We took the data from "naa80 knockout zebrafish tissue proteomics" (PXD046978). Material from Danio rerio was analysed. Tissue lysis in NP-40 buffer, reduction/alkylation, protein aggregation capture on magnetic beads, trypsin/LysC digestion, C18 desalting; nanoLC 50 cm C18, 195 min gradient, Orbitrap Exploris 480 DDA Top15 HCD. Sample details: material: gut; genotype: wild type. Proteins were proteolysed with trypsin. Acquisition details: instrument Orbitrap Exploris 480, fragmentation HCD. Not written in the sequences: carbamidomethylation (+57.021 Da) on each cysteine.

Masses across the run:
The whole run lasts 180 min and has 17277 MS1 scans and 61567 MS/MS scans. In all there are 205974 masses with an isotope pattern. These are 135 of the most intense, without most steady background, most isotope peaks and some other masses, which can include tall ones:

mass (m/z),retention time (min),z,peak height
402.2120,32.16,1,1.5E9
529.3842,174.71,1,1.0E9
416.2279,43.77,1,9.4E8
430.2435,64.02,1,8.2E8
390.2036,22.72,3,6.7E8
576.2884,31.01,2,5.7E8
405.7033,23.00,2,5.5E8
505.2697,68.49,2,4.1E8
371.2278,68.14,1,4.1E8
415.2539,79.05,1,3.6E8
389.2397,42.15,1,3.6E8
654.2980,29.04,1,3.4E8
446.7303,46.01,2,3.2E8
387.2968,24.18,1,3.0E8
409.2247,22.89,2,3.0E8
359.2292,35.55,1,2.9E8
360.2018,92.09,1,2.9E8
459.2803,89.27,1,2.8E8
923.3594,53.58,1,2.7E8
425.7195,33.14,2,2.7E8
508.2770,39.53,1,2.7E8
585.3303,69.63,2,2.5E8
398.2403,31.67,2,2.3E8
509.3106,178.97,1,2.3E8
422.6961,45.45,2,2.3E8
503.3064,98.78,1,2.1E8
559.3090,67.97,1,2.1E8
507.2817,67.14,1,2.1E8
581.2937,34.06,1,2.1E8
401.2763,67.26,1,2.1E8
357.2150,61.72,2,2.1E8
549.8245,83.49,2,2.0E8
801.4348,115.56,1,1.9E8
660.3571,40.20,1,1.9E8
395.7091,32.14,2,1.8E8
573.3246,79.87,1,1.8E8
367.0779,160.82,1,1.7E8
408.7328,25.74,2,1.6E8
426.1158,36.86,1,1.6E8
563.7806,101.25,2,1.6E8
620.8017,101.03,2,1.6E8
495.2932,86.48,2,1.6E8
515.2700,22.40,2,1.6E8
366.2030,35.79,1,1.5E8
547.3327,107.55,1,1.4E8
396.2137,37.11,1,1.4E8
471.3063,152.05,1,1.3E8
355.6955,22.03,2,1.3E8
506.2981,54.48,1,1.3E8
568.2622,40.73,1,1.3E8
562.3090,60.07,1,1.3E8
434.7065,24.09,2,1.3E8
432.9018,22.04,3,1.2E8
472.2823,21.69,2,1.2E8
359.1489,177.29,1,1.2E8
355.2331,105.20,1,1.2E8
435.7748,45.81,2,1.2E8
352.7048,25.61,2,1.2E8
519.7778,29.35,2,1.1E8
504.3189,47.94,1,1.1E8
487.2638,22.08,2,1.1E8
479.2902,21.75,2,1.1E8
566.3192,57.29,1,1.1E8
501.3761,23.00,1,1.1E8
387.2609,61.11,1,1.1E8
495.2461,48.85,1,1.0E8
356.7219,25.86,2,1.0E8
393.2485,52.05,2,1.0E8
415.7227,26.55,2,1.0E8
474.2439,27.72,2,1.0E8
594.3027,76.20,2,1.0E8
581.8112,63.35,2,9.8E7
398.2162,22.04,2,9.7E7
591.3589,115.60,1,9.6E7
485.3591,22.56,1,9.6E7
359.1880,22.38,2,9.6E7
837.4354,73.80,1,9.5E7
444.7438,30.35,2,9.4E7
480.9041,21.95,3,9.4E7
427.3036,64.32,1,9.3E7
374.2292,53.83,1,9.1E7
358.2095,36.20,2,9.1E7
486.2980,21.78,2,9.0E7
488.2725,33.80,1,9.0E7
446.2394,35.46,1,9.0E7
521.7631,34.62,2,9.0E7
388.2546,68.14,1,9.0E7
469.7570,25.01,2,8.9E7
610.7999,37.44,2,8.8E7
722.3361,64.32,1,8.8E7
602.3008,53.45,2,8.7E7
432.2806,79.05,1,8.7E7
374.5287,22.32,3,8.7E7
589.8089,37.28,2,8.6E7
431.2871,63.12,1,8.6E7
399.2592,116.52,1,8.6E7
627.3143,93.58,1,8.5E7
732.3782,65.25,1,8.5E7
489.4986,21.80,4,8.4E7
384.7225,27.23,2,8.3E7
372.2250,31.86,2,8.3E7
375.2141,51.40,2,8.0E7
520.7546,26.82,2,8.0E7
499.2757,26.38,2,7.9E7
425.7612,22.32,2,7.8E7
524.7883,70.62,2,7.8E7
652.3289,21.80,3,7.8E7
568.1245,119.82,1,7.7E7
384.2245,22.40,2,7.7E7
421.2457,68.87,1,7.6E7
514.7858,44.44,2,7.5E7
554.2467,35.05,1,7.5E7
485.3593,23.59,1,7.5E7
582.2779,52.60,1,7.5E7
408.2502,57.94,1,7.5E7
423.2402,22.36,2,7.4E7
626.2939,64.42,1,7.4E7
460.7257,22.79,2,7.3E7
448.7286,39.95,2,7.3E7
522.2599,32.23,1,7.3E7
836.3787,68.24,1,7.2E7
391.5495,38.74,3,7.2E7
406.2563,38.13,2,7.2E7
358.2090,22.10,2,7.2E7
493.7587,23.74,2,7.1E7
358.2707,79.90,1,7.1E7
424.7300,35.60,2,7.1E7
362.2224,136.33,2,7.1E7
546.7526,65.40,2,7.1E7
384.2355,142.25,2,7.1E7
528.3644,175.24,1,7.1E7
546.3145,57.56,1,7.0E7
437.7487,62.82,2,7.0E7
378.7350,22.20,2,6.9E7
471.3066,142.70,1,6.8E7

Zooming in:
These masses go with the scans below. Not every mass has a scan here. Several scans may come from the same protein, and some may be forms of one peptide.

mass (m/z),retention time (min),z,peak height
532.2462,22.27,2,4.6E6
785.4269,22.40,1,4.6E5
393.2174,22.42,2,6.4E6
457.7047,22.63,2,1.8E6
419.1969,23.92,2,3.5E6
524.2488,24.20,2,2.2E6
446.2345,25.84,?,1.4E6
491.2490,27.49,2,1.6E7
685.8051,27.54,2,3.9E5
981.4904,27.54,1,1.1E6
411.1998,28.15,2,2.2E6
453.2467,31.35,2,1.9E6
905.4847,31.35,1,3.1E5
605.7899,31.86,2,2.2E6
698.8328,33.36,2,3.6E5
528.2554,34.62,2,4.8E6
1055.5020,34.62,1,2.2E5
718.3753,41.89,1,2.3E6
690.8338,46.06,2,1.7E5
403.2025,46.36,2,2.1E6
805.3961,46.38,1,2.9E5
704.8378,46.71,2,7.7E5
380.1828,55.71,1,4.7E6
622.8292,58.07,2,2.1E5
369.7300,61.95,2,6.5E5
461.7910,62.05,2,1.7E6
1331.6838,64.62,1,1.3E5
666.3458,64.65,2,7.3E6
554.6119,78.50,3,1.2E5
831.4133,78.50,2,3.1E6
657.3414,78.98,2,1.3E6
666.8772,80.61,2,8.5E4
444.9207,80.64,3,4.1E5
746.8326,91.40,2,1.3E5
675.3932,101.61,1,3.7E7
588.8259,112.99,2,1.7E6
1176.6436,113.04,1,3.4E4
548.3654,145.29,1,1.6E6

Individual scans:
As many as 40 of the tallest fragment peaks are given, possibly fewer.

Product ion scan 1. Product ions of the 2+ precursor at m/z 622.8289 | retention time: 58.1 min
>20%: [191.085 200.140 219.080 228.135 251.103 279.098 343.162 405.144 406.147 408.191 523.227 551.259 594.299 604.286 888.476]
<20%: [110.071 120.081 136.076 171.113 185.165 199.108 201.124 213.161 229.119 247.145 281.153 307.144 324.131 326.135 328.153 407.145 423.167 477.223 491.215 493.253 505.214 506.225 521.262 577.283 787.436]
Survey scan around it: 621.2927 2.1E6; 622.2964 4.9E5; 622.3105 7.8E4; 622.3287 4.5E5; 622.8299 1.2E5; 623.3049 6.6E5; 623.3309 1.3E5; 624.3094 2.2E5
Interpreted peaks:
787.436: y7+
888.476: y8+
229.119: b2+
201.124: a2+
Candidate sequences:
1. IDQTGDLVEVR, 0.75
Source protein: Amine oxidase [flavin-containing] (mao, Q6NSN2), if the peptide is right

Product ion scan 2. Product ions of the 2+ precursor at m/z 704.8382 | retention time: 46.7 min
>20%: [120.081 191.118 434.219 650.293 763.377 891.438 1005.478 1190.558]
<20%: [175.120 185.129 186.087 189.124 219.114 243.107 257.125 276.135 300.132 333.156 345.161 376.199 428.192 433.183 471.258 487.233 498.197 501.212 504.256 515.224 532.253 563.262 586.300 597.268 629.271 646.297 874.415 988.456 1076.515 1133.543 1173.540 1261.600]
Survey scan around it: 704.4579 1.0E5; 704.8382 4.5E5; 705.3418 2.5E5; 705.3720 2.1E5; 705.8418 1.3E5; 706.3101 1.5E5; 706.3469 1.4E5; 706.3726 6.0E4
Interpreted peaks:
175.120: y1+
434.219: y4+
563.262: y5+
650.293: y6+
763.377: y7+
891.438: y8+
1005.478: y9+
1076.515: y10+
1133.543: y11+
1190.558: y12+
1261.600: y13+
219.114: b2+
276.135: b3+
333.156: b4+
646.297: b7+
874.415: y8-NH3+
988.456: y9-NH3+
1173.540: y12-NH3+
501.212: b6-NH3+
629.271: b7-NH3+
191.118: a2+
186.087: internal-AN
257.125: internal-AGGA
300.132: internal-GGAN
120.081: F immonium
Candidate sequences:
1. FAGGANQISEGMAR, 0.99
Source protein: Amine oxidase [flavin-containing] (mao, Q6NSN2)

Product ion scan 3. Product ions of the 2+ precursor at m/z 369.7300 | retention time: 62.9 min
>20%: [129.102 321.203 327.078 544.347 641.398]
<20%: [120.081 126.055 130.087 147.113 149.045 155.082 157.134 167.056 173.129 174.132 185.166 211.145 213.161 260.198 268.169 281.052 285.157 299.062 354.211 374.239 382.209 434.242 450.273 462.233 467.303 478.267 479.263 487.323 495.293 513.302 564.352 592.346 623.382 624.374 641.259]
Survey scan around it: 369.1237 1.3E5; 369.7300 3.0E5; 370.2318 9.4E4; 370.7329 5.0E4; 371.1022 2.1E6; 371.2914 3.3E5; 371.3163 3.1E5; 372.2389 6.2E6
Interpreted peaks:
147.113: y1+
260.198: y2+
374.239: y3+
487.323: y4+
544.347: y5+
641.398: y6+
321.203: y6++
479.263: b5+
592.346: b6+
129.102: y1-H2O+
130.087: y1-NH3+
624.374: y6-NH3+
462.233: b5-NH3+
564.352: a6+
155.082: internal-PG
285.157: internal-GLN
382.209: internal-PGLN
495.293: internal-PGLNL
Candidate sequences:
1. PPGLNLK, 0.99
Source protein: Amine oxidase [flavin-containing] (mao, Q6NSN2)

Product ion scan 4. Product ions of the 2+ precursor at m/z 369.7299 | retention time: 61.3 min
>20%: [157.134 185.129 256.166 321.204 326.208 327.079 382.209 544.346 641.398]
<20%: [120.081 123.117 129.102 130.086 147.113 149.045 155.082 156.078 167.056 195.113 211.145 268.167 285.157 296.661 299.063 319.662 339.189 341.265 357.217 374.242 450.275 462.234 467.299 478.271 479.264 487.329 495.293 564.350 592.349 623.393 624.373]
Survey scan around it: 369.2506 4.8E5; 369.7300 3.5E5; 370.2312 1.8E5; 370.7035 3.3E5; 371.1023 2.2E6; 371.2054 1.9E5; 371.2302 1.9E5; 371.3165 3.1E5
Same precursor as scan 3, but 2 min earlier. Shared peaks include scan 3's b5+, b6+, y1+, y3+, y4+, y5+, y6+ and y6++.
Interpreted peaks:
147.113: y1+
374.242: y3+
487.329: y4+
544.346: y5+
641.398: y6+
321.204: y6++
195.113: b2+
479.264: b5+
592.349: b6+
129.102: y1-H2O+
130.086: y1-NH3+
357.217: y3-NH3+
624.373: y6-NH3+
462.234: b5-NH3+
564.350: a6+
268.167: internal-PGL
285.157: internal-GLN
382.209: internal-PGLN
495.293: internal-PGLNL
Candidate sequences:
1. PPGLNLK, 0.99
Source protein: Amine oxidase [flavin-containing] (mao, Q6NSN2)

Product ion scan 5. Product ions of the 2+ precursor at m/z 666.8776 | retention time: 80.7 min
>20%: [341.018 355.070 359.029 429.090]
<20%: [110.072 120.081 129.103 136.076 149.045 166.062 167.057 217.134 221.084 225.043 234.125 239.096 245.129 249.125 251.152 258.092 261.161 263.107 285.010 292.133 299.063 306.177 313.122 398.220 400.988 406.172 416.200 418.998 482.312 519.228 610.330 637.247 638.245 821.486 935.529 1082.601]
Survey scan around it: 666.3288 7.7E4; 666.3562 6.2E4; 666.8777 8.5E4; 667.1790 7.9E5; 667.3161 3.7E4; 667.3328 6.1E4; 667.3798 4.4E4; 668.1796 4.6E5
Interpreted peaks:
482.312: y4+
821.486: y7+
935.529: y8+
1082.601: y9+
610.330: y10++
251.152: b2+
398.220: b3+
110.072: H immonium
120.081: F immonium
Candidate sequences:
1. IHFNPELPPLR, 0.99
Source protein: Amine oxidase [flavin-containing] (mao, Q6NSN2)

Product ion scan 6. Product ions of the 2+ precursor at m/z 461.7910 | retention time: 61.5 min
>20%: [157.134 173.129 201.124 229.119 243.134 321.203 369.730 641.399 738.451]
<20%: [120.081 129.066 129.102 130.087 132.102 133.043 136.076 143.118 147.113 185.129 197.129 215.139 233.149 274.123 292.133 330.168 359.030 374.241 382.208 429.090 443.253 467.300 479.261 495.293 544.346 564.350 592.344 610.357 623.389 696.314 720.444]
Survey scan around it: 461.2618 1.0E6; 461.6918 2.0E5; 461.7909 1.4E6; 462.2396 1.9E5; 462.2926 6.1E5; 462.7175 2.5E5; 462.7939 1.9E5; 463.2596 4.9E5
Compared with scan 3, the neutral mass is about 184.12 Da heavier. The peaks in common include scan 3's y1+, y3+, y5+, y6+ and y6++.
Interpreted peaks:
147.113: y1+
374.241: y3+
544.346: y5+
641.399: y6+
321.203: y6++
738.451: y7+
369.730: y7++
185.129: b2+
129.102: y1-H2O+
130.087: y1-NH3+
157.134: a2+
382.208: internal-PGLN
479.261: internal-PPGLN
495.293: internal-PGLNL
592.344: internal-PPGLNL
Candidate sequences:
1. AIPPGLNLK, 0.99
Source protein: Amine oxidase [flavin-containing] (mao, Q6NSN2)

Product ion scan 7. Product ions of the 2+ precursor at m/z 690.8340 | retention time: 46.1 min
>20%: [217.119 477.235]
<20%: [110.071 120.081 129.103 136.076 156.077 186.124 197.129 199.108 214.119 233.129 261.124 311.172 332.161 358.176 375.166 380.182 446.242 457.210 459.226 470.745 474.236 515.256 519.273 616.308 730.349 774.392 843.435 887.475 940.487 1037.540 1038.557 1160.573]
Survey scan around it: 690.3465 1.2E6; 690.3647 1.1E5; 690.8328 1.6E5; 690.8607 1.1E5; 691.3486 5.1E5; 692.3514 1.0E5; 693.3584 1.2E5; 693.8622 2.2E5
Interpreted peaks:
774.392: b8+
887.475: b9+
1160.573: b12+
515.256: b6-NH3+
120.081: F immonium
Candidate sequences:
1. KFAGGANQISEGMA, 0.60
Source protein: Amine oxidase [flavin-containing] (mao, Q6NSN2), if the peptide is right

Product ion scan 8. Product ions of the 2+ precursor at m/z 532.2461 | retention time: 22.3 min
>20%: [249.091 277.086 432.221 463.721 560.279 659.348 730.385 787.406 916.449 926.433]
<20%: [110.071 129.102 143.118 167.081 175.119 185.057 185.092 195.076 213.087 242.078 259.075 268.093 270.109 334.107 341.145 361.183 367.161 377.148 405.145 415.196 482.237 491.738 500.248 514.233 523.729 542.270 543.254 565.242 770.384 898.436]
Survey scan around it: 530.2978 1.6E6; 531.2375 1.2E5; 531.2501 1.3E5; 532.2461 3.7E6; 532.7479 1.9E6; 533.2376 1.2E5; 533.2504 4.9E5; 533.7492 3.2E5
Interpreted peaks:
175.119: y1+
361.183: y3+
432.221: y4+
560.279: y5+
659.348: y6+
730.385: y7+
787.406: y8+
916.449: y9+
277.086: b2+
334.107: b3+
405.145: b4+
415.196: y4-NH3+
542.270: y5-H2O+
543.254: y5-NH3+
770.384: y8-NH3+
898.436: y9-H2O+
213.087: b2-CH4SO+
259.075: b2-H2O+
270.109: b3-CH4SO+
341.145: b4-CH4SO+
249.091: a2+
377.148: a4+
500.248: p-CH4SO++
523.729: p-NH3++
Candidate sequences:
1. M[+15.9949]EGAVQAGER, 0.99
Source protein: Amine oxidase [flavin-containing] (mao, Q6NSN2)

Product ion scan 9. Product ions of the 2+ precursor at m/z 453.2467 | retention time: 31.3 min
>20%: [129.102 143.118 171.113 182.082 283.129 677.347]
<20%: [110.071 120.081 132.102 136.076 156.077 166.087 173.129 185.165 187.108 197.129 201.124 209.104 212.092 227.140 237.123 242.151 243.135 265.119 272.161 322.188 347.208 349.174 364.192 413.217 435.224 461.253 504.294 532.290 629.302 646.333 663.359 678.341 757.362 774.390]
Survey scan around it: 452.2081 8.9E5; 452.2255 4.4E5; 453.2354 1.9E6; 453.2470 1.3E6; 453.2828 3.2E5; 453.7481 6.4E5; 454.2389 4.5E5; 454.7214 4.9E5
Interpreted peaks:
132.102: y1+
347.208: b3+
461.253: b5+
532.290: b6+
646.333: b7+
774.390: b8+
242.151: y2-H2O+
243.135: y2-NH3+
629.302: b7-NH3+
757.362: b8-NH3+
504.294: a6+
120.081: F immonium
Candidate sequences:
1. KFAGGANQI, 0.99
Source protein: Amine oxidase [flavin-containing] (mao, Q6NSN2)

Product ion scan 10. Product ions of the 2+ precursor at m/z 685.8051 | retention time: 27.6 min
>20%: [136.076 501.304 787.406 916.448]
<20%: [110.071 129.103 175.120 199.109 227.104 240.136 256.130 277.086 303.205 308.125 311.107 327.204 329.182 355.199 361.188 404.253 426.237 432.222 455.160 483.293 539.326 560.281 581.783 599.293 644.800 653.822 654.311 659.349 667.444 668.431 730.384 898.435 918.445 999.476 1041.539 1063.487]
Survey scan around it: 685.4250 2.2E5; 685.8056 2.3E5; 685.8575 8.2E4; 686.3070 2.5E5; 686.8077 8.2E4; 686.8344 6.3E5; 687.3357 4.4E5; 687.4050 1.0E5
Relative to scan 8, this peptide measures about 307.12 Da heavier. Recurring here: scan 8's y1+, y3+, y4+, y5+, y6+, y7+, y8+ and y9+.
Interpreted peaks:
175.120: y1+
361.188: y3+
432.222: y4+
560.281: y5+
659.349: y6+
730.384: y7+
787.406: y8+
916.448: y9+
1063.487: y10+
308.125: b3+
455.160: b4+
898.435: y9-H2O+
277.086: internal-M[+15.9949]E
311.107: internal-YM[+15.9949]
136.076: Y immonium
Candidate sequences:
1. SGYM[+15.9949]EGAVQAGER, 0.99
Source protein: Amine oxidase [flavin-containing] (mao, Q6NSN2)

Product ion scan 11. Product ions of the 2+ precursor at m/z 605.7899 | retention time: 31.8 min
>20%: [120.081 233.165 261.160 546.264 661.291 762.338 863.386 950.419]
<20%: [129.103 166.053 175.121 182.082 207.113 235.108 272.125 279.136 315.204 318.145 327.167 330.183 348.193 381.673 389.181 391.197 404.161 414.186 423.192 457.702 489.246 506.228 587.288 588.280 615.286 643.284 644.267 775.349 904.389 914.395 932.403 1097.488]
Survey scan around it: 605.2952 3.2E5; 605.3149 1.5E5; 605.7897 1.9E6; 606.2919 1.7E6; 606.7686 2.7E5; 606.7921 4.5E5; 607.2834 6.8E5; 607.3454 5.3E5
Interpreted peaks:
175.121: y1+
489.246: y4+
546.264: y5+
661.291: y6+
762.338: y7+
381.673: y7++
863.386: y8+
950.419: y9+
1097.488: y10+
261.160: b2+
348.193: b3+
643.284: y6-H2O+
644.267: y6-NH3+
423.192: y8-H2O++
932.403: y9-H2O+
330.183: b3-H2O+
233.165: a2+
207.113: internal-FS-CO
235.108: internal-FS
120.081: F immonium
Candidate sequences:
1. IFSTTN[+0.9840]GGQER, 0.99
Source protein: Amine oxidase [flavin-containing] (mao, Q6NSN2)

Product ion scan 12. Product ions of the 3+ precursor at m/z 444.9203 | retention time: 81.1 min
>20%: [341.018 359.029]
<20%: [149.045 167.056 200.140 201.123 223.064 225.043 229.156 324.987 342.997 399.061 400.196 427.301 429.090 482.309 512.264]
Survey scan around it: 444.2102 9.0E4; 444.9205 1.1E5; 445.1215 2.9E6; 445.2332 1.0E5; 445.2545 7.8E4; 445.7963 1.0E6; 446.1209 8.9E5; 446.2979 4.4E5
Interpreted peaks:
482.309: y4+
512.264: b4+
Candidate sequences:
1. IHFNPELPPLR, 0.60
Source protein: Amine oxidase [flavin-containing] (mao, Q6NSN2), if the peptide is right

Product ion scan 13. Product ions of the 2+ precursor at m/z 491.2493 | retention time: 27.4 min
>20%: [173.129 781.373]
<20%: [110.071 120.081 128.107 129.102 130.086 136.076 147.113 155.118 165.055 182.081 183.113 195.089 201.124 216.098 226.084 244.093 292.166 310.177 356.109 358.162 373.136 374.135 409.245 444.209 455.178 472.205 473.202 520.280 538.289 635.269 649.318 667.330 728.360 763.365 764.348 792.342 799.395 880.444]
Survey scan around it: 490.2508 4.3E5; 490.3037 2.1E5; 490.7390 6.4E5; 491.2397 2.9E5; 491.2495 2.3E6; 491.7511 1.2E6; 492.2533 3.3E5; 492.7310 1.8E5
Interpreted peaks:
147.113: y1+
310.177: y2+
409.245: y3+
538.289: y4+
667.330: y5+
781.373: y6+
880.444: y7+
201.124: b2+
444.209: b4+
129.102: y1-H2O+
130.086: y1-NH3+
292.166: y2-H2O+
520.280: y4-H2O+
649.318: y5-H2O+
763.365: y6-H2O+
764.348: y6-NH3+
183.113: b2-H2O+
173.129: a2+
216.098: internal-NE-CO
226.084: internal-NE-H2O
244.093: internal-NE
358.162: internal-EEV
373.136: internal-NEE
472.205: internal-VNEE
136.076: Y immonium
Candidate sequences:
1. TVNEEVYK, 0.99
Source protein: Amine oxidase [flavin-containing] (mao, Q6NSN2)

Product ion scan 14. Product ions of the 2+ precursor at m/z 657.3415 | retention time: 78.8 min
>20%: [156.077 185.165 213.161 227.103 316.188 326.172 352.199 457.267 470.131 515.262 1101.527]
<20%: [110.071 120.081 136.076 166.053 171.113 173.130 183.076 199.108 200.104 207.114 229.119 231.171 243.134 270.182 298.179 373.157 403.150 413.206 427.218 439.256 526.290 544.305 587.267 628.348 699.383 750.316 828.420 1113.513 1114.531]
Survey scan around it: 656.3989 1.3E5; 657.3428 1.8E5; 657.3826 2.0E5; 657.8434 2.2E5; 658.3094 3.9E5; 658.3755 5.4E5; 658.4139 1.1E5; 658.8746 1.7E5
Interpreted peaks:
156.077: y1+
352.199: y3+
515.262: y4+
628.348: y5+
699.383: y6+
828.420: y7+
1101.527: y10+
213.161: b2+
270.182: b3+
185.165: a2+
171.113: internal-LG
110.071: H immonium
136.076: Y immonium
Candidate sequences:
1. VLGSEEALYPVH, 0.99
Source protein: Amine oxidase [flavin-containing] (mao, Q6NSN2)

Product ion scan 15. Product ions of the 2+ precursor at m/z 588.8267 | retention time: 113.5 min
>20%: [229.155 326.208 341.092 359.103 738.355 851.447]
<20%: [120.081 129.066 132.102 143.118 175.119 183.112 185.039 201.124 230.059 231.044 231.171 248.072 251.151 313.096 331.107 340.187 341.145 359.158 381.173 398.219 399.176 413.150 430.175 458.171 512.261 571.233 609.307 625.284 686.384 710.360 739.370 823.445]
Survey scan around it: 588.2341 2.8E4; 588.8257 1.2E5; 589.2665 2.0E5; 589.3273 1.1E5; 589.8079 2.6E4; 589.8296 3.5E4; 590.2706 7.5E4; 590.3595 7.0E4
Compared with scan 5, the neutral mass is about 156.10 Da lighter. The peaks in common include that scan's b2+ and b3+. Shifted by that mass: scan 5's y4+ to 326.208 (y3+ here).
Interpreted peaks:
132.102: y1+
229.155: y2+
326.208: y3+
251.151: b2+
398.219: b3+
512.261: b4+
738.355: b6+
851.447: b7+
710.360: a6+
823.445: a7+
340.187: internal-PEL
341.145: internal-NPE
399.176: internal-HFN
120.081: F immonium
Candidate sequences:
1. IHFNPELPPL, 0.99
Source protein: Amine oxidase [flavin-containing] (mao, Q6NSN2)

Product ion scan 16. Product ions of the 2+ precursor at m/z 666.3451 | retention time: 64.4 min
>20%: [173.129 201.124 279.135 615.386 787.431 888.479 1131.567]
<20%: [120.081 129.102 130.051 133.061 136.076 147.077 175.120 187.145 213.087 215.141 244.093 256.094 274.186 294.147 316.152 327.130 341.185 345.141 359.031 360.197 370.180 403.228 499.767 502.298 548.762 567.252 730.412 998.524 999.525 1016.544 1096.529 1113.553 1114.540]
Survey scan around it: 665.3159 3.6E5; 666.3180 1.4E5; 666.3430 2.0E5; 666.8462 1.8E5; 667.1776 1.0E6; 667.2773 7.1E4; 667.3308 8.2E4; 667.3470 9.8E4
Interpreted peaks:
175.120: y1+
274.186: y2+
403.228: y3+
502.298: y4+
615.386: y5+
730.412: y6+
787.431: y7+
888.479: y8+
1016.544: y9+
1131.567: y10+
201.124: b2+
316.152: b3+
998.524: y9-H2O+
999.525: y9-NH3+
499.767: y9-H2O++
1113.553: y10-H2O+
1114.540: y10-NH3+
173.129: a2+
244.093: internal-DQ
327.130: internal-DQT-H2O
345.141: internal-DQT
Candidate sequences:
1. SIDQTGDLVEVR, 0.99
Source protein: Amine oxidase [flavin-containing] (mao, Q6NSN2)

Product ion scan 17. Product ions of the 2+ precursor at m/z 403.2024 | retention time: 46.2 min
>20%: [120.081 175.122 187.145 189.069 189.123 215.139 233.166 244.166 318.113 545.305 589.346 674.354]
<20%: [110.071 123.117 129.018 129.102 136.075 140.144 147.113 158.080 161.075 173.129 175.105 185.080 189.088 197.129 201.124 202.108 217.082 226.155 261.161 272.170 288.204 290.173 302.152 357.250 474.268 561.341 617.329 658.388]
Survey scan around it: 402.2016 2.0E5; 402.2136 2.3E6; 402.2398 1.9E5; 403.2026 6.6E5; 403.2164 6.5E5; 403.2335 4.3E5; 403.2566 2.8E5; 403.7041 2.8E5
Interpreted peaks:
147.113: y1+
244.166: y2+
357.250: y3+
617.329: y5+
674.354: y6+
189.069: b2+
129.102: y1-H2O+
226.155: y2-H2O+
161.075: a2+
318.113: internal-GME
Candidate sequences:
1. MGMEIPK, 0.98
Source protein: Amine oxidase [flavin-containing] (mao, Q6NSN2)

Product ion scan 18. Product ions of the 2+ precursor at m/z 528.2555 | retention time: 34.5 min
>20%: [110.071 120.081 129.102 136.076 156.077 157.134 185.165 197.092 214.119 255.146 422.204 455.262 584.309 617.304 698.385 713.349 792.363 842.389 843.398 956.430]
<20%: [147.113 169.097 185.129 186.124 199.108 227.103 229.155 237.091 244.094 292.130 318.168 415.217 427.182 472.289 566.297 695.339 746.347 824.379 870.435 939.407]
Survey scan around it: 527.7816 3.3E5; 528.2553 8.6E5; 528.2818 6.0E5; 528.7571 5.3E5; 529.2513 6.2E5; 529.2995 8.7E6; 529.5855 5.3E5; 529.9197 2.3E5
Interpreted peaks:
156.077: y1+
255.146: y2+
455.262: y4+
584.309: y5+
713.349: y6+
842.389: y7+
956.430: y8+
214.119: b2+
566.297: y5-H2O+
695.339: y6-H2O+
824.379: y7-H2O+
939.407: y8-NH3+
197.092: b2-NH3+
186.124: a2+
244.094: internal-NE
110.071: H immonium
Candidate sequences:
1. VNEEESLVH, 0.99
Source protein: Amine oxidase [flavin-containing] (mao, Q6NSN2)

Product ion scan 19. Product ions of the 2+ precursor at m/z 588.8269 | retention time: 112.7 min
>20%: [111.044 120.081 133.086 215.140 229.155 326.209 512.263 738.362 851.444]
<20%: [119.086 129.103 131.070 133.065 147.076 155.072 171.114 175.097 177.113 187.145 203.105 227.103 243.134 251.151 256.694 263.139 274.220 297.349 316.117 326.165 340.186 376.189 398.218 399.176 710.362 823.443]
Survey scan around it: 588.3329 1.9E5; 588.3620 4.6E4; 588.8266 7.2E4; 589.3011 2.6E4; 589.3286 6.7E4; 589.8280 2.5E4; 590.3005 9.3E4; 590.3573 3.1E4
The same precursor as scan 15. The peaks in common include scan 15's b2+, b3+, b4+, b6+, b7+, y2+ and y3+.
Interpreted peaks:
229.155: y2+
326.209: y3+
251.151: b2+
398.218: b3+
512.263: b4+
738.362: b6+
851.444: b7+
710.362: a6+
823.443: a7+
215.140: internal-EL-CO
227.103: internal-PE
243.134: internal-EL
340.186: internal-PEL
399.176: internal-HFN
120.081: F immonium
Candidate sequences:
1. IHFNPELPPL, 0.99
Source protein: Amine oxidase [flavin-containing] (mao, Q6NSN2)

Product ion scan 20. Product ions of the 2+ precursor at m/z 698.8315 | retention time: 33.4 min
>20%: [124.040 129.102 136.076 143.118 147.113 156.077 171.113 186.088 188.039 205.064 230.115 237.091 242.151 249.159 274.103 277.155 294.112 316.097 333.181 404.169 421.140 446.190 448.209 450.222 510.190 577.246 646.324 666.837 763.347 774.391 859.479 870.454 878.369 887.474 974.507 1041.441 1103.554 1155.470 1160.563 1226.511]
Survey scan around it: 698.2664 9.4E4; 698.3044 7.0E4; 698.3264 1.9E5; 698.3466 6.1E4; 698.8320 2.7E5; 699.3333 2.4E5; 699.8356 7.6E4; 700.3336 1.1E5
Interpreted peaks:
237.091: y2+
294.112: y3+
510.190: y5+
774.391: b8+
887.474: b9+
974.507: b10+
1103.554: b11+
1160.563: b12+
230.115: y3-CH4SO+
446.190: y5-CH4SO+
870.454: b9-NH3+
859.479: a9+
666.837: p-CH4SO++
186.088: internal-AGG
274.103: internal-SEG
421.140: internal-SEGM[+15.9949]
Candidate sequences:
1. KFAGGANQISEGM[+15.9949]A, 0.90
Source protein: Amine oxidase [flavin-containing] (mao, Q6NSN2)

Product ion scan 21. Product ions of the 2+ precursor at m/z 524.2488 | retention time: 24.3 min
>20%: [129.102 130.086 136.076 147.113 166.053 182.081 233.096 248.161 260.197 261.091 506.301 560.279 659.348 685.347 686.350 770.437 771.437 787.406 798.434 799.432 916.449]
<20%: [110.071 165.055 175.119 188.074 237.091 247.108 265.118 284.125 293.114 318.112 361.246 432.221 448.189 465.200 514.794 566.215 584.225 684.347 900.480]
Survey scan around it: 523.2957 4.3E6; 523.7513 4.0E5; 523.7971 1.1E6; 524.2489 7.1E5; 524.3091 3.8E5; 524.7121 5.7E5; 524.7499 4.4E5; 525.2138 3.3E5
Compared with scan 8, this peptide measures about 15.99 Da lighter. The peaks in common include scan 8's y1+, y4+, y5+, y6+, y8+ and y9+. Moved by the same mass: that scan's b2+ to 261.091, b3+ to 318.112.
Interpreted peaks:
175.119: y1+
432.221: y4+
560.279: y5+
659.348: y6+
787.406: y8+
916.449: y9+
261.091: b2+
318.112: b3+
233.096: a2+
Candidate sequences:
1. MEGAVQAGER, 0.99
Source protein: Amine oxidase [flavin-containing] (mao, Q6NSN2)

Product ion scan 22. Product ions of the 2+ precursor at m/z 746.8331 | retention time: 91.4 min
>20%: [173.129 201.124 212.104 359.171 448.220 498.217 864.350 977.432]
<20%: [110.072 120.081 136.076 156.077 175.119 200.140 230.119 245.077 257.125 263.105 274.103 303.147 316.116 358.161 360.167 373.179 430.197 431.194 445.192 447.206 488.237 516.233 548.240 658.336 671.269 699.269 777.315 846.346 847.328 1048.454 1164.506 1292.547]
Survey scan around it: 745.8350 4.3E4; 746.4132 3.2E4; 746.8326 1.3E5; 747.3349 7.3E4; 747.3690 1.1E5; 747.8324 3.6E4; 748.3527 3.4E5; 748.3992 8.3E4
Interpreted peaks:
303.147: y2+
360.167: y3+
447.206: y4+
548.240: y5+
777.315: y7+
864.350: y8+
977.432: y9+
1048.454: y10+
1292.547: y12+
201.124: b2+
445.192: b4+
516.233: b5+
846.346: y8-H2O+
847.328: y8-NH3+
498.217: b5-H2O+
173.129: a2+
488.237: a5+
245.077: internal-ED
316.116: internal-EDA
358.161: internal-LED
430.197: internal-ISND
110.072: H immonium
120.081: F immonium
Candidate sequences:
1. SLEDAISNDTSGHF, 0.99
Source protein: Annexin (anxa11b, A0A8M1PC84)

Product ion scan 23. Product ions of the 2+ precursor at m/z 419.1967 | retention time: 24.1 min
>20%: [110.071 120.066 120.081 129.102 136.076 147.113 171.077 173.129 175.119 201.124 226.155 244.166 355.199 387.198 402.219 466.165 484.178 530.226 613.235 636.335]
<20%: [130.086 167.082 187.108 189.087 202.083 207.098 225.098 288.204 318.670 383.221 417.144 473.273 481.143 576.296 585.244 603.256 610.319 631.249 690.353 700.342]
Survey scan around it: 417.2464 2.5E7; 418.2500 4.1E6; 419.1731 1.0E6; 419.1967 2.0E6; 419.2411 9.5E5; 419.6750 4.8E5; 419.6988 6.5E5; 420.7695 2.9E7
Interpreted peaks:
147.113: y1+
244.166: y2+
690.353: y6+
481.143: b4+
129.102: y1-H2O+
130.086: y1-NH3+
226.155: y2-H2O+
417.144: b4-CH4SO+
530.226: b5-CH4SO+
387.198: p-CH4SO++
Candidate sequences:
1. M[+15.9949]GM[+15.9949]EIPK, 0.90
Source protein: Amine oxidase [flavin-containing] (mao, Q6NSN2)

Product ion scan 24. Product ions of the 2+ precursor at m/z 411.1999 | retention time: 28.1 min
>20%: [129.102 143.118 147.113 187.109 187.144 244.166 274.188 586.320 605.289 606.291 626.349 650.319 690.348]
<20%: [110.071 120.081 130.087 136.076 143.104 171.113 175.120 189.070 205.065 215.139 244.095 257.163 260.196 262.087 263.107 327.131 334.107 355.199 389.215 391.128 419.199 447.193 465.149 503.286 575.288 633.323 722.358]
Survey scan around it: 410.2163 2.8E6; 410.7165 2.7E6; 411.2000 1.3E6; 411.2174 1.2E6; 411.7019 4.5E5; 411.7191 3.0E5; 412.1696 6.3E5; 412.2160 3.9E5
Compared with scan 23, the neutral mass is about 15.99 Da lighter. Recurring here: scan 23's y1+, y2+ and y6+. Moved by the same mass: that scan's b4+ to 465.149.
Interpreted peaks:
147.113: y1+
244.166: y2+
633.323: y5+
690.348: y6+
189.070: b2+
465.149: b4+
129.102: y1-H2O+
130.087: y1-NH3+
626.349: y6-CH4SO+
Candidate sequences:
1. MGM[+15.9949]EIPK, 0.99
Source protein: Amine oxidase [flavin-containing] (mao, Q6NSN2)

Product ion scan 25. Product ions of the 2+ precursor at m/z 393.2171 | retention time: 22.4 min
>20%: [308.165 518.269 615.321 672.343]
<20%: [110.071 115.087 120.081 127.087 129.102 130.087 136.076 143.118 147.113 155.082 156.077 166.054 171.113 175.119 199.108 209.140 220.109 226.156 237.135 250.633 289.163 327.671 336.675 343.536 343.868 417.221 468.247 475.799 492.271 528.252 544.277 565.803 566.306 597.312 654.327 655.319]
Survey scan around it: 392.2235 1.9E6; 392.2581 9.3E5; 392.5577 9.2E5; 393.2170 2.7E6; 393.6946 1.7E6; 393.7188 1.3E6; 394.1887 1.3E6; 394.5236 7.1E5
Interpreted peaks:
175.119: y1+
289.163: y2+
417.221: y3+
518.269: y4+
615.321: y5+
308.165: y5++
672.343: y6+
336.675: y6++
171.113: b2+
250.633: y4-H2O++
597.312: y5-H2O+
654.327: y6-H2O+
655.319: y6-NH3+
327.671: y6-H2O++
143.118: a2+
127.087: internal-GP-CO
155.082: internal-GP
199.108: internal-PT
Candidate sequences:
1. IGPTQNR, 0.99
Source protein: Amine oxidase [flavin-containing] (mao, Q6NSN2)

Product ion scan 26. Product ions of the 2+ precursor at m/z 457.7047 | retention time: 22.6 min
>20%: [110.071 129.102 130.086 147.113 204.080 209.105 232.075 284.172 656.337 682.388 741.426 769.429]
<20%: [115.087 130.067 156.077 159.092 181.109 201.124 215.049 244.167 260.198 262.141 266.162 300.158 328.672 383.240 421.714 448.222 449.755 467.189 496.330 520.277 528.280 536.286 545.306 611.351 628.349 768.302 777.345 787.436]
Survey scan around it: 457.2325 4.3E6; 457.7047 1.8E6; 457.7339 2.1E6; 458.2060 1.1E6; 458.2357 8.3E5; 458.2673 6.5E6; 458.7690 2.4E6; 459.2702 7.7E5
Interpreted peaks:
147.113: y1+
262.141: y2+
448.222: y3+
777.345: y6+
209.105: b2+
467.189: b4+
768.302: b6+
129.102: y1-H2O+
130.086: y1-NH3+
181.109: a2+
110.071: H immonium
159.092: W immonium
Candidate sequences:
1. HAEEWDK, 0.98
Source protein: Amine oxidase [flavin-containing] (mao, Q6NSN2)

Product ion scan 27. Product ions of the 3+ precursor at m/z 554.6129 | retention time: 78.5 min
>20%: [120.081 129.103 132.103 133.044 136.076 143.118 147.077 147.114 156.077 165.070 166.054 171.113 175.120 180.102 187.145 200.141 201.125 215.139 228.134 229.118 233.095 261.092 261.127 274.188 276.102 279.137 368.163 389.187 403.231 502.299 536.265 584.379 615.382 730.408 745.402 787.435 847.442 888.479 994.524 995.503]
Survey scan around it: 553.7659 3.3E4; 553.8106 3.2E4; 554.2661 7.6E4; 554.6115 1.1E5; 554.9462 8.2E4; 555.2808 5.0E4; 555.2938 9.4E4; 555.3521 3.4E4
Against scan 16, this peptide measures about 330.14 Da heavier. Recurring here: scan 16's y1+, y2+, y3+, y4+, y5+, y6+, y7+ and y8+.
Interpreted peaks:
175.120: y1+
274.188: y2+
403.231: y3+
502.299: y4+
615.382: y5+
730.408: y6+
787.435: y7+
888.479: y8+
171.113: b2+
143.118: a2+
133.044: C(cam) immonium
Candidate sequences:
1. AVCSIDQTGDLVEVR, 0.99
Source protein: Amine oxidase [flavin-containing] (mao, Q6NSN2)

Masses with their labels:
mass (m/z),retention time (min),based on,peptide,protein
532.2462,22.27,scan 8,M[+15.9949]EGAVQAGER,mao
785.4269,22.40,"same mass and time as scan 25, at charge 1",IGPTQNR,mao
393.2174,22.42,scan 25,IGPTQNR,mao
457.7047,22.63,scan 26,HAEEWDK,mao
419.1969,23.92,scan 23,M[+15.9949]GM[+15.9949]EIPK,mao
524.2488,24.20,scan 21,MEGAVQAGER,mao
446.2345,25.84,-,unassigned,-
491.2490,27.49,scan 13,TVNEEVYK,mao
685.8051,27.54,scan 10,SGYM[+15.9949]EGAVQAGER,mao
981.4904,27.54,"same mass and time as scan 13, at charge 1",TVNEEVYK,mao
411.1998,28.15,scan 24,MGM[+15.9949]EIPK,mao
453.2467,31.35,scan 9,KFAGGANQI,mao
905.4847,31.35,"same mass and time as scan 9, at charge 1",KFAGGANQI,mao
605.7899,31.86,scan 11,IFSTTN[+0.9840]GGQER,mao
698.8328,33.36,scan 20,KFAGGANQISEGM[+15.9949]A,mao
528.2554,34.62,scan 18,VNEEESLVH,mao
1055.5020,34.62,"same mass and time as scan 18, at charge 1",VNEEESLVH,mao
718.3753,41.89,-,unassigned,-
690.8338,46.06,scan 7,KFAGGANQISEGMA (uncertain),"mao, if the peptide is right"
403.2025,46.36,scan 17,MGMEIPK,mao
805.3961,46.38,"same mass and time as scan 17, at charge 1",MGMEIPK,mao
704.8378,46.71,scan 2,FAGGANQISEGMAR,mao
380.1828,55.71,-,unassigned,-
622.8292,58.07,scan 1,IDQTGDLVEVR (uncertain),"mao, if the peptide is right"
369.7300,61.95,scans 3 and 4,PPGLNLK,mao
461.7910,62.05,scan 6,AIPPGLNLK,mao
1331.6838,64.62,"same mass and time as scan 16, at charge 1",SIDQTGDLVEVR,mao
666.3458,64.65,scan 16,SIDQTGDLVEVR,mao
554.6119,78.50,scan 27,AVCSIDQTGDLVEVR,mao
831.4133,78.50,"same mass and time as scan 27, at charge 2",AVCSIDQTGDLVEVR,mao
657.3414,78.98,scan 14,VLGSEEALYPVH,mao
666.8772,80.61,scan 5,IHFNPELPPLR,mao
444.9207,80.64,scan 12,IHFNPELPPLR (uncertain),"mao, if the peptide is right"
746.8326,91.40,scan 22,SLEDAISNDTSGHF,anxa11b
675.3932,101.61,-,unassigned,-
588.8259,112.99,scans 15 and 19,IHFNPELPPL,mao
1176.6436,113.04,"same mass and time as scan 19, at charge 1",IHFNPELPPL,mao
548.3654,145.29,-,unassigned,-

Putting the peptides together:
- Scans 2, 3, 4, 5, 6, 8, 9, 10, 11, 13, 14, 15, 16, 17, 18, 19, 20, 21, 23, 24, 25, 26 and 27: 18 peptides of Amine oxidase [flavin-containing] (mao, Q6NSN2). These scans cover residues 62-68, 83-91, 126-132, 140-146, 199-224, 235-257, 264-283, 372-383 and 434-446 of its 522 residues. Scans 1, 7 and 12 may belong here too.